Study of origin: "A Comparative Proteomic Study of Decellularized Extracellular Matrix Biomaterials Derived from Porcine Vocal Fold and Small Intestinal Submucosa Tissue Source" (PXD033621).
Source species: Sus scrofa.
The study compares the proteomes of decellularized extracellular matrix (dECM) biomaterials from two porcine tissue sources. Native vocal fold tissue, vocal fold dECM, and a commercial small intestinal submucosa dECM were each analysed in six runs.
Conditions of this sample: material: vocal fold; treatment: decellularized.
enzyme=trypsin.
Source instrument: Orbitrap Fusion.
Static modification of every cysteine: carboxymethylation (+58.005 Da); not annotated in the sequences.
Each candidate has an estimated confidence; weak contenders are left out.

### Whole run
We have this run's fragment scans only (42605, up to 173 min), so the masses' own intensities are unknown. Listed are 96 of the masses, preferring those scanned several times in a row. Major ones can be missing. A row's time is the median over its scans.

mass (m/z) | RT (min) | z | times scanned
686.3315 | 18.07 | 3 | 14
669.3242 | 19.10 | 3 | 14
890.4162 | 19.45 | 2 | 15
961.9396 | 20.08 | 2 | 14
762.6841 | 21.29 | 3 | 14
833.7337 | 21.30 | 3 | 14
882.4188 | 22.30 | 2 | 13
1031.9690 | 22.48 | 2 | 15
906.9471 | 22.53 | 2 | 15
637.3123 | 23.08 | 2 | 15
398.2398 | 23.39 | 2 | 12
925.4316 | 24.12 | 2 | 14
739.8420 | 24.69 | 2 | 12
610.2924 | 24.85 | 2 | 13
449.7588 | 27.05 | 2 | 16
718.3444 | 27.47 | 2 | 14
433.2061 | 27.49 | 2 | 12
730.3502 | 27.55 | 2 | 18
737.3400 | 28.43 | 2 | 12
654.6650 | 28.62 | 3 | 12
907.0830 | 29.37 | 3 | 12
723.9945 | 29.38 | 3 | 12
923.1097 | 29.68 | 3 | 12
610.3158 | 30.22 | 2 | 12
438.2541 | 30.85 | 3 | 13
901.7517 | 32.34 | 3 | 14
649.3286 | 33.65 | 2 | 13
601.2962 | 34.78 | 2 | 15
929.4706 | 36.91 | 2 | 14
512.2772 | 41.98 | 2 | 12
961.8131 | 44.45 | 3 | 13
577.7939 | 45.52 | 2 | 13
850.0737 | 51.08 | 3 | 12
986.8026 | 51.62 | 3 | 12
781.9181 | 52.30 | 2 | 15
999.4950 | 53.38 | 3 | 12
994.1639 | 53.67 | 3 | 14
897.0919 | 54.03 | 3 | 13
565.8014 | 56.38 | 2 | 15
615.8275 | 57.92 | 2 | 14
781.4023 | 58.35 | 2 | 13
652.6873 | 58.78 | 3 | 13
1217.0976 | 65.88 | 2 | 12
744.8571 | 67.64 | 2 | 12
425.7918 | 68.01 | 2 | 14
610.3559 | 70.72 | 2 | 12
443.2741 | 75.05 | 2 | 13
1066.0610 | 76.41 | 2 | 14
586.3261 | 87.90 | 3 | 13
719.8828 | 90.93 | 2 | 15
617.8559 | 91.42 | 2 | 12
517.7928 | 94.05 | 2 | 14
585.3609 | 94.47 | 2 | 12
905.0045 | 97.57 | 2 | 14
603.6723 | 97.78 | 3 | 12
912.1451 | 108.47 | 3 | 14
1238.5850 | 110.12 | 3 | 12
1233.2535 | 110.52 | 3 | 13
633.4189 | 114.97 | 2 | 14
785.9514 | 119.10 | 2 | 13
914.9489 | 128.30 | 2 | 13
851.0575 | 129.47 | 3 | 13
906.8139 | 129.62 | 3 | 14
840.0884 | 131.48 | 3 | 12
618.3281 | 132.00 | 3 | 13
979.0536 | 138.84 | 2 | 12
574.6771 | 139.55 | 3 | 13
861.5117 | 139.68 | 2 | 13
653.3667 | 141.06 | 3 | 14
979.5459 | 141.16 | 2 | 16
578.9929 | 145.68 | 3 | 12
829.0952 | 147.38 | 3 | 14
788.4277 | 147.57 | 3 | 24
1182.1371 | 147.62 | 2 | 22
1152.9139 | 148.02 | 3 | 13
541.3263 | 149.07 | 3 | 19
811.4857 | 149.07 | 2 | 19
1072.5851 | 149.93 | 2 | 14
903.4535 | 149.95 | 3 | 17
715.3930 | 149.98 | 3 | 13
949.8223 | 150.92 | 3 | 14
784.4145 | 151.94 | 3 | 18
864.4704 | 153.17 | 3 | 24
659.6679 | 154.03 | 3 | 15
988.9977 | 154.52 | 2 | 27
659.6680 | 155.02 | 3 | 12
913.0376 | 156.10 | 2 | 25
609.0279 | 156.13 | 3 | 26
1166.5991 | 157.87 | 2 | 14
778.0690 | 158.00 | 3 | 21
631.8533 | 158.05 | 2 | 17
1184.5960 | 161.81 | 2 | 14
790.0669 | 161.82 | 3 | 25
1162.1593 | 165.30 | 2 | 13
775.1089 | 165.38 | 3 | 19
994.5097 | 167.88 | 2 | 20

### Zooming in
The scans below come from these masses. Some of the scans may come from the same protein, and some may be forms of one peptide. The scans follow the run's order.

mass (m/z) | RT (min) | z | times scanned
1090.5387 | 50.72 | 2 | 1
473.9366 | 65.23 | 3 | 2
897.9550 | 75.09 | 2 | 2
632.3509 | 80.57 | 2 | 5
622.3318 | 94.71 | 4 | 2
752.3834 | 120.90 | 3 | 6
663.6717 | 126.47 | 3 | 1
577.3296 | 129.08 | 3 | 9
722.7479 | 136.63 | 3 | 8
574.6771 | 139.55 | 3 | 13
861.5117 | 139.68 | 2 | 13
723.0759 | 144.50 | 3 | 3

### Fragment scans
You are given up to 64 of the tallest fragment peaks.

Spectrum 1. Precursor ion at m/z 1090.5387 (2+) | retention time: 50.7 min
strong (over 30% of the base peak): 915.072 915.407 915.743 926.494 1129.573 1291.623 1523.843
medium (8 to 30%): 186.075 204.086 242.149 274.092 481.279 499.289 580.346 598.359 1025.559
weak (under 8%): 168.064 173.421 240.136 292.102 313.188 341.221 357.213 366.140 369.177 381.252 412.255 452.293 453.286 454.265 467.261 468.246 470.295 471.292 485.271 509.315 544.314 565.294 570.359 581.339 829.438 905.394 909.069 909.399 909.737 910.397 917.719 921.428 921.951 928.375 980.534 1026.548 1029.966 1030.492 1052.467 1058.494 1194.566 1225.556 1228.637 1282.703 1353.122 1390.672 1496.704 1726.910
Call: LQASVVPPTSPGVSGK with O-linked sugar of composition HexNAc1Hex1NeuAc1 (+656.228 Da); the site is not settled
Reliability: 90%
Protein: Collagen alpha-3(VI) chain (COL6A3, A0A8D0XST9)
Labelled peaks: 926.494 -> y10 | 1523.843 -> Y0 | 274.092 -> oxonium NeuAc-H2O | 580.346 -> b6-H2O | 204.086 -> oxonium HexNAc | 1025.559 -> y11 | 481.279 -> b5-H2O | 186.075 -> oxonium HexNAc-H2O | 598.359 -> b6 | 242.149 -> b2 | 499.289 -> b5 | 366.140 -> oxonium HexHexNAc | 292.102 -> oxonium NeuAc | 313.188 -> b3 | 357.213 -> ASVV internal | 581.339 -> b6-NH3 | 544.314 -> y6 | 1726.910 -> Y1 | 1282.703 -> y14 | 829.438 -> y9 | 980.534 -> b10 | 471.292 -> a5 | 570.359 -> a6 | 168.064 -> oxonium HexNAc-2H2O

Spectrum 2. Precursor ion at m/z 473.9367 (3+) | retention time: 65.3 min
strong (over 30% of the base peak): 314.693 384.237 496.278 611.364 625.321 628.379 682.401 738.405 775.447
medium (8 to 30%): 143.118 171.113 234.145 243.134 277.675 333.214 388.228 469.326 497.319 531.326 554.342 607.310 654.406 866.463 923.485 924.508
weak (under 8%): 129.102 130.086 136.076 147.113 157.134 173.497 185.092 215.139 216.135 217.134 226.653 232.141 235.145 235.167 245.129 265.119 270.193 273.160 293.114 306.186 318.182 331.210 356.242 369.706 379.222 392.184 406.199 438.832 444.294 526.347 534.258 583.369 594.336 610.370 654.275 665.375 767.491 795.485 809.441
Call: RINIGGALEYVSK
Reliability: 99%
Protein: Collagen alpha-3(VI) chain (COL6A3, A0A8D0XST9)
Labelled peaks: 384.237 -> b3 | 611.364 -> b6 | 682.401 -> b7 | 625.321 -> y5 | 738.405 -> y6 | 496.278 -> y4 | 234.145 -> y2 | 143.118 -> IG-CO internal | 654.406 -> a7 | 866.463 -> y8 | 171.113 -> IG internal | 554.342 -> b5 | 497.319 -> b4 | 333.214 -> y3 | 469.326 -> a4 | 923.485 -> y9 | 277.675 -> b5²⁺ | 607.310 -> y5-H2O | 243.134 -> LE internal | 795.485 -> b8 | 406.199 -> LEY internal | 809.441 -> y7 | 215.139 -> LE-CO internal | 136.076 -> imm Y | 369.706 -> y6²⁺ | 583.369 -> a6 | 216.135 -> y2-H2O | 293.114 -> EY internal | 147.113 -> y1 | 129.102 -> y1-H2O | 767.491 -> a8 | 306.186 -> b6²⁺ | 356.242 -> a3 | 270.193 -> b2 | 594.336 -> b6-NH3 | 130.086 -> y1-NH3 | 665.375 -> b7-NH3 | 526.347 -> a5 | 265.119 -> EY-CO internal | 392.184 -> EYV internal

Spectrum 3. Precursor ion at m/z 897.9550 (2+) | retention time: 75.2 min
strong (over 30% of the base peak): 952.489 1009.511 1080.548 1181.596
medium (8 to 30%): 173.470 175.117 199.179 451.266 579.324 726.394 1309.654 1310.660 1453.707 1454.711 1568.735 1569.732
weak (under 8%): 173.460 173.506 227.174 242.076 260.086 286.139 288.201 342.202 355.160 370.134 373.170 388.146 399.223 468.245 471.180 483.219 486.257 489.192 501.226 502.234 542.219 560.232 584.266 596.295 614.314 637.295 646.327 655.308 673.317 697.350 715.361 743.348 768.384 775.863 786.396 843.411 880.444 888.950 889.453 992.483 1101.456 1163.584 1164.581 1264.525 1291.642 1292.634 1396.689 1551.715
Call: LIDGSQTAGPEFQYIR
Reliability: 99%
Protein: Collagen alpha-3(VI) chain (COL6A3, A0A8D0XST9)
Labelled peaks: 1009.511 -> y8 | 1080.548 -> y9 | 1181.596 -> y10 | 952.489 -> y7 | 199.179 -> a2 | 1569.732 -> y14+i | 1568.735 -> y14 | 1310.660 -> y11+i | 1309.654 -> y11 | 726.394 -> y5 | 451.266 -> y3 | 1454.711 -> y13+i | 175.117 -> y1 | 579.324 -> y4 | 1453.707 -> y13 | 227.174 -> b2 | 1396.689 -> y12 | 342.202 -> b3 | 1292.634 -> y11-NH3 | 355.160 -> AGPE internal | 889.453 -> p-H2O²⁺+i | 768.384 -> b8-H2O | 288.201 -> y2 | 486.257 -> b5 | 1551.715 -> y14-NH3 | 715.361 -> b7 | 697.350 -> b7-H2O | 614.314 -> b6 | 373.170 -> IDGS internal | 260.086 -> DGS internal | 888.950 -> p-H2O²⁺ | 775.863 -> y14-H2O²⁺ | 646.327 -> y11-H2O²⁺ | 992.483 -> y8-NH3 | 786.396 -> b8 | 1164.581 -> y10-H2O+i | 1163.584 -> y10-H2O | 388.146 -> DGSQ internal | 468.245 -> b5-H2O | 286.139 -> IDG internal | 242.076 -> DGS-H2O internal | 843.411 -> b9 | 399.223 -> b4 | 1291.642 -> y11-H2O

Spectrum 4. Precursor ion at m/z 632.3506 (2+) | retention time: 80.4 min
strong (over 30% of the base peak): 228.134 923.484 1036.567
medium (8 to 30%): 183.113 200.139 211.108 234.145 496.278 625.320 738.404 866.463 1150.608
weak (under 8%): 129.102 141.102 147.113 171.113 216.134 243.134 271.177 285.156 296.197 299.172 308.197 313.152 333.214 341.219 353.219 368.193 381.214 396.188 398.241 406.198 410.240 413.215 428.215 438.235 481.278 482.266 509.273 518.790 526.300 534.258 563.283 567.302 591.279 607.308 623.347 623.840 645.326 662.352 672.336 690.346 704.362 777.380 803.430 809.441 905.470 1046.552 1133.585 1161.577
Against scan 2, this peptide measures about 156.10 Da lighter. Shared peaks include scan 2's y2, y3, y4, y5, y6, y7, y8 and y9. Moved by the same mass: that scan's b3 to 228.134 (b2 here), b4 to 341.219 (b3 here), b5 to 398.241 (b4 here), b7 to 526.300 (b6 here).
Call: INIGGALEYVSK
Reliability: 99%
Protein: Collagen alpha-3(VI) chain (COL6A3, A0A8D0XST9)
Labelled peaks: 923.484 -> y9 | 228.134 -> b2 | 1036.567 -> y10 | 866.463 -> y8 | 200.139 -> a2 | 738.404 -> y6 | 211.108 -> b2-NH3 | 496.278 -> y4 | 1150.608 -> y11 | 625.320 -> y5 | 234.145 -> y2 | 809.441 -> y7 | 341.219 -> b3 | 333.214 -> y3 | 623.840 -> p-NH3²⁺ | 509.273 -> b6-NH3 | 285.156 -> NIG internal | 299.172 -> IGGA internal | 381.214 -> b4-NH3 | 518.790 -> y10²⁺ | 398.241 -> b4 | 147.113 -> y1 | 1133.585 -> y11-NH3 | 526.300 -> b6 | 406.198 -> LEY internal | 623.347 -> p-H2O²⁺ | 607.308 -> y5-H2O | 905.470 -> y9-H2O | 171.113 -> IG internal | 567.302 -> y11-NH3²⁺ | 129.102 -> y1-H2O | 438.235 -> b5-NH3 | 216.134 -> y2-H2O | 243.134 -> LE internal

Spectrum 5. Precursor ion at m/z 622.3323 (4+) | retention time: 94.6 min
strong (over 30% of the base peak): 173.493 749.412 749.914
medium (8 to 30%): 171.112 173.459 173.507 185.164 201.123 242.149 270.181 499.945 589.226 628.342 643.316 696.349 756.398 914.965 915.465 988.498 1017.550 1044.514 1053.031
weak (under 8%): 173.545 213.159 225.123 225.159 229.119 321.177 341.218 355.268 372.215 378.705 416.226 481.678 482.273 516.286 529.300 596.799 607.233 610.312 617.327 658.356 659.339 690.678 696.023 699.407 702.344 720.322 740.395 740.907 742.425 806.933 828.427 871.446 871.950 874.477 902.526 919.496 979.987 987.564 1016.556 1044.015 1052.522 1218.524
Call: VAVIQFSEDPRVEFLLNAHSSK
Reliability: 99%
Protein: Collagen alpha-3(VI) chain (COL6A3, A0A8D0XST9)
Labelled peaks: 749.914 -> y13²⁺+i | 749.412 -> y13²⁺ | 988.498 -> y17²⁺ | 499.945 -> y13³⁺ | 171.112 -> b2 | 915.465 -> y16²⁺+i | 270.181 -> b3 | 914.965 -> y16²⁺ | 643.316 -> y6 | 1044.514 -> y18-NH3²⁺+i | 1053.031 -> y18²⁺+i | 756.398 -> y7 | 659.339 -> y17³⁺ | 1052.522 -> y18²⁺ | 742.425 -> PRVEFL internal | 610.312 -> y16³⁺ | 1044.015 -> y18-NH3²⁺ | 1016.556 -> y9 | 871.950 -> y15²⁺+i | 740.907 -> y13-NH3²⁺ | 871.446 -> y15²⁺ | 874.477 -> b8 | 321.177 -> y3 | 979.987 -> y17-NH3²⁺ | 341.218 -> VIQ internal | 378.705 -> y7²⁺ | 482.273 -> PRVE internal | 806.933 -> y14²⁺

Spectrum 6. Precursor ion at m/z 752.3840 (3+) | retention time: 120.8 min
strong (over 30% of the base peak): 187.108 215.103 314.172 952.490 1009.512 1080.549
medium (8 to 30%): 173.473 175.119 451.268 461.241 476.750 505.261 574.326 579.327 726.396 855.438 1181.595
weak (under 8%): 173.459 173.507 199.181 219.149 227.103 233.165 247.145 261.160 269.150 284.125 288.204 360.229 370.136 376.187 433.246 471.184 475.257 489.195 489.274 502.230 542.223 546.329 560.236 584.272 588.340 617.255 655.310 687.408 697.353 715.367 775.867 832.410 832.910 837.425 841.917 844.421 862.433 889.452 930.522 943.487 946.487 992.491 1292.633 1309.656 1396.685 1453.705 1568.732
Relative to scan 3, the neutral mass is about 460.23 Da heavier. Recurring here: scan 3's y7, y8, y9, y10, y11, y12, y13 and y14. Shifted by that mass: scan 3's b2 to 687.408 (b6 here), b5 to 946.487 (b9 here).
Call: DVVFLIDGSQTAGPEFQYIR
Reliability: 99%
Protein: Collagen alpha-3(VI) chain (COL6A3, A0A8D0XST9)
Labelled peaks: 1009.512 -> y8 | 952.490 -> y7 | 187.108 -> a2 | 1080.549 -> y9 | 314.172 -> b3 | 215.103 -> b2 | 726.396 -> y5 | 1181.595 -> y10 | 476.750 -> y7²⁺ | 461.241 -> b4 | 574.326 -> b5 | 579.327 -> y4 | 451.268 -> y3 | 855.438 -> y6 | 505.261 -> y8²⁺ | 175.119 -> y1 | 687.408 -> b6 | 247.145 -> VF internal | 261.160 -> FL internal | 219.149 -> VF-CO internal | 1568.732 -> y14 | 288.204 -> y2 | 360.229 -> VFL internal | 546.329 -> a5 | 1309.656 -> y11 | 233.165 -> FL-CO internal | 227.103 -> PE internal | 1453.705 -> y13 | 489.274 -> FLID internal | 832.910 -> y15-H2O²⁺+i | 284.125 -> GPE internal | 832.410 -> y15-H2O²⁺ | 837.425 -> y6-H2O | 502.230 -> PEFQ internal | 992.491 -> y8-NH3 | 1396.685 -> y12 | 775.867 -> y14-H2O²⁺ | 1292.633 -> y11-NH3 | 946.487 -> b9 | 433.246 -> a4

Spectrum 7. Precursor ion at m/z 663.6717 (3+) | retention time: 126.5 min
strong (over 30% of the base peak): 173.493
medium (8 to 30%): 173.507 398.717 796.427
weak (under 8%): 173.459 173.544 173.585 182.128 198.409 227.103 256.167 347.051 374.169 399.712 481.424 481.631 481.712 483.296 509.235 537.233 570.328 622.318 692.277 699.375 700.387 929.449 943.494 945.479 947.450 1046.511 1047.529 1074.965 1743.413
Call: VGVVQFSN(deam)DVFPEFYLK
Reliability: 90%
Protein: Collagen alpha-3(VI) chain (COL6A3, A0A8D0XST9)
Labelled peaks: 796.427 -> y6 | 398.717 -> y6²⁺ | 947.450 -> b9 | 943.494 -> y7 | 1046.511 -> b10 | 570.328 -> y4 | 374.169 -> FPE internal | 537.233 -> PEFY internal | 699.375 -> y5 | 256.167 -> b3 | 483.296 -> b5 | 929.449 -> b9-H2O | 945.479 -> y16²⁺

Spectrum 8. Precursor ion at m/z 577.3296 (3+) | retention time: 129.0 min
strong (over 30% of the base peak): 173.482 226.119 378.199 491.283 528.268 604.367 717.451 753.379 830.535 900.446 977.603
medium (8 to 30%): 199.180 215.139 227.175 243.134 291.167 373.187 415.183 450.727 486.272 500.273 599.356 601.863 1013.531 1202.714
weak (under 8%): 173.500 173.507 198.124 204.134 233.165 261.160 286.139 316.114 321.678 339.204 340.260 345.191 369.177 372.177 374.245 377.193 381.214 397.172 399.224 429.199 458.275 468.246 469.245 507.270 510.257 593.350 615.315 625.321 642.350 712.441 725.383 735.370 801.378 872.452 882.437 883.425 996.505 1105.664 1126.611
Call: IEEGVPQFLILISSGK
Reliability: 99%
Protein: Collagen alpha-3(VI) chain (COL6A3, A0A8D0XST9)
Labelled peaks: 717.451 -> y7 | 604.367 -> y6 | 491.283 -> y5 | 528.268 -> b5 | 830.535 -> y8 | 378.199 -> y4 | 753.379 -> b7 | 977.603 -> y9 | 900.446 -> b8 | 226.119 -> PQ internal | 601.863 -> y11²⁺ | 373.187 -> PQF internal | 243.134 -> b2 | 291.167 -> y3 | 500.273 -> a5 | 199.180 -> LI-CO internal | 486.272 -> PQFL internal | 215.139 -> a2 | 1013.531 -> b9 | 227.175 -> LI internal | 415.183 -> EEGV internal | 1202.714 -> y11 | 599.356 -> PQFLI internal | 429.199 -> b4 | 204.134 -> y2 | 593.350 -> y11-NH3²⁺ | 872.452 -> a8 | 233.165 -> FL-CO internal | 712.441 -> PQFLIL internal | 510.257 -> b5-H2O | 372.177 -> b3 | 340.260 -> LIL internal | 625.321 -> b6 | 725.383 -> a7 | 883.425 -> b8-NH3 | 198.124 -> PQ-CO internal | 1105.664 -> y10 | 1126.611 -> b10 | 261.160 -> FL internal | 286.139 -> EGV internal | 374.245 -> FLI internal | 735.370 -> b7-H2O | 316.114 -> EEG internal | 882.437 -> b8-H2O | 996.505 -> b9-NH3

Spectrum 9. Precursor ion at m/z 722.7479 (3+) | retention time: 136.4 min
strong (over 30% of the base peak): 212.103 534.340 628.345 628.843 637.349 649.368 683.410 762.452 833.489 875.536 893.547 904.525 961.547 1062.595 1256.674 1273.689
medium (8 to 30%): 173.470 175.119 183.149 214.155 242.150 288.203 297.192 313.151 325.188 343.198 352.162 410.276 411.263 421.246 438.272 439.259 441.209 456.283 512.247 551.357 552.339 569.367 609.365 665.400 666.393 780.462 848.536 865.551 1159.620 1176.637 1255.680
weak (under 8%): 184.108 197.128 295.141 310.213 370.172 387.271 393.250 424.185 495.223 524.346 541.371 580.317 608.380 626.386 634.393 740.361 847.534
Call: QLTLLGGPIPNTGAALDFVLR
Reliability: 99%
Protein: Collagen alpha-3(VI) chain (COL6A3, A0A8D0XST9)
Labelled peaks: 1273.689 -> y12 | 637.349 -> y12²⁺ | 961.547 -> y9 | 628.843 -> y12-H2O²⁺+i | 762.452 -> y6 | 833.489 -> y7 | 649.368 -> y5 | 628.345 -> y12-H2O²⁺ | 1062.595 -> y10 | 893.547 -> b9 | 683.410 -> b7 | 875.536 -> b9-H2O | 212.103 -> PN internal | 534.340 -> y4 | 904.525 -> y8 | 1256.674 -> y12-NH3 | 1176.637 -> y11 | 313.151 -> PNT internal | 665.400 -> b7-H2O | 1255.680 -> y12-H2O | 438.272 -> b4-H2O | 439.259 -> b4-NH3 | 780.462 -> b8 | 569.367 -> b5 | 325.188 -> y5²⁺ | 552.339 -> b5-NH3 | 242.150 -> b2 | 551.357 -> b5-H2O | 456.283 -> b4 | 865.551 -> a9 | 214.155 -> a2 | 441.209 -> PNTGA internal | 343.198 -> b3 | 512.247 -> PNTGAA internal | 175.119 -> y1 | 609.365 -> b6-NH3 | 288.203 -> y2 | 1159.620 -> y11-NH3 | 295.141 -> PNT-H2O internal | 626.386 -> b6 | 541.371 -> a5 | 370.172 -> PNTG internal | 608.380 -> b6-H2O | 184.108 -> PN-CO internal | 387.271 -> y3

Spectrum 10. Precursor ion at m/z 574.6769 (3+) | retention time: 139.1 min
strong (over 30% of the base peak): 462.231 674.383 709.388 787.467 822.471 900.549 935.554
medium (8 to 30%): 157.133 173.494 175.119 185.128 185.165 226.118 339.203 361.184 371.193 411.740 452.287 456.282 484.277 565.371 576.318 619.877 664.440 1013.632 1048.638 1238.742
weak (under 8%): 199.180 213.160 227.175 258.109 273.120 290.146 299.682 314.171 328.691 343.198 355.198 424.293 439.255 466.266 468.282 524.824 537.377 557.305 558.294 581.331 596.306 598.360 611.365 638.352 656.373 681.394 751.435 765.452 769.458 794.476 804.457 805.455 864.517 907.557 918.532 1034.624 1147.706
Call: IAEGIPQLLIVLTADR
Reliability: 99%
Protein: Collagen alpha-3(VI) chain (COL6A3, A0A8D0XST9)
Labelled peaks: 674.383 -> y6 | 787.467 -> y7 | 462.231 -> y4 | 822.471 -> b8 | 709.388 -> b7 | 935.554 -> b9 | 900.549 -> y8 | 484.277 -> b5 | 339.203 -> IPQ internal | 361.184 -> y3 | 226.118 -> PQ internal | 452.287 -> IPQL internal | 175.119 -> y1 | 371.193 -> b4 | 619.877 -> y11²⁺ | 1013.632 -> y9 | 456.282 -> a5 | 565.371 -> PQLLI internal | 185.128 -> b2 | 157.133 -> a2 | 185.165 -> IV-CO internal | 1048.638 -> b10 | 1238.742 -> y11 | 664.440 -> PQLLIV internal | 199.180 -> LL-CO internal | 794.476 -> a8 | 343.198 -> a4 | 213.160 -> IV internal | 227.175 -> LL internal | 290.146 -> y2 | 656.373 -> y6-H2O | 907.557 -> a9 | 557.305 -> y5-H2O | 328.691 -> y6-H2O²⁺ | 314.171 -> b3 | 258.109 -> AEG internal | 804.457 -> b8-H2O | 681.394 -> a7 | 1147.706 -> b11 | 611.365 -> y11-NH3²⁺ | 769.458 -> y14²⁺ | 581.331 -> b6 | 918.532 -> b9-NH3 | 466.266 -> b5-H2O | 273.120 -> y2-NH3

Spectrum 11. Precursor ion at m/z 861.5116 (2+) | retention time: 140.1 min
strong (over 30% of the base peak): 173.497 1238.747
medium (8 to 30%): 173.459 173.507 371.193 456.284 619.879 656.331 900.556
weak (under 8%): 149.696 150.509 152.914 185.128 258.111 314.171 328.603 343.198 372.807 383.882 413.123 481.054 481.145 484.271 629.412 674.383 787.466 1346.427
Same neutral mass as scan 10, in a different charge state. Shared peaks include that scan's b3, b4, b5, y6, y7, y8, y11 and y11²⁺.
Call: IAEGIPQLLIVLTADR
Reliability: 90%
Protein: Collagen alpha-3(VI) chain (COL6A3, A0A8D0XST9)
Labelled peaks: 1238.747 -> y11 | 371.193 -> b4 | 456.284 -> a5 | 619.879 -> y11²⁺ | 900.556 -> y8 | 674.383 -> y6 | 787.466 -> y7 | 484.271 -> b5 | 343.198 -> a4 | 314.171 -> b3 | 185.128 -> b2

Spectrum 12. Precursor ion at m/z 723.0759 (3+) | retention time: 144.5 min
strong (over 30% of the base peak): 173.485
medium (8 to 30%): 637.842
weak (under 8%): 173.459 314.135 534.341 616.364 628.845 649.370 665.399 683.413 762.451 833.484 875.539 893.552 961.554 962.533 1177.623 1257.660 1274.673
Call: QLTLLGGPIPN(deam)TGAALDFVLR
Reliability: 40%
Protein: Collagen alpha-3(VI) chain (COL6A3, A0A8D0XST9), if the peptide is right
Labelled peaks: 637.842 -> y12²⁺ | 1274.673 -> y12 | 683.413 -> b7 | 961.554 -> y9 | 762.451 -> y6 | 1177.623 -> y11 | 833.484 -> y7 | 893.552 -> b9 | 649.370 -> y5 | 534.341 -> y4 | 665.399 -> b7-H2O | 875.539 -> b9-H2O | 314.135 -> PN(deam)T internal | 1257.660 -> y12-NH3 | 628.845 -> y12-H2O²⁺

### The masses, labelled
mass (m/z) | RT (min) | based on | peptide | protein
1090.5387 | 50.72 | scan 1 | LQASVVPPTSPGVSGK with O-linked sugar of composition HexNAc1Hex1NeuAc1 (+656.228 Da) (unlocalised) | COL6A3
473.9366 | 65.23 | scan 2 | RINIGGALEYVSK | COL6A3
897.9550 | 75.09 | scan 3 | LIDGSQTAGPEFQYIR | COL6A3
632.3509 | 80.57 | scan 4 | INIGGALEYVSK | COL6A3
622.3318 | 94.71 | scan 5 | VAVIQFSEDPRVEFLLNAHSSK | COL6A3
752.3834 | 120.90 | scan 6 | DVVFLIDGSQTAGPEFQYIR | COL6A3
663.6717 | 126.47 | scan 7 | VGVVQFSN(deam)DVFPEFYLK | COL6A3
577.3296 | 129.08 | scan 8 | IEEGVPQFLILISSGK | COL6A3
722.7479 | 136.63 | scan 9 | QLTLLGGPIPNTGAALDFVLR | COL6A3
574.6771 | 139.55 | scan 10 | IAEGIPQLLIVLTADR | COL6A3
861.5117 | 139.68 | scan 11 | IAEGIPQLLIVLTADR | COL6A3
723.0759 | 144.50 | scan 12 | QLTLLGGPIPN(deam)TGAALDFVLR (only a guess) | COL6A3, if the peptide is right

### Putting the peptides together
- Scans 1, 2, 3, 4, 5, 6, 7, 8, 9, 10 and 11: 10 peptides of Collagen alpha-3(VI) chain (COL6A3, A0A8D0XST9). These scans cover residues 1096-1116, 1127-1142, 1215-1230, 1232-1251, 1270-1291, 1308-1320, 1331-1346 and 1474-1490 of its 3191 residues. Scan 12 may belong here too.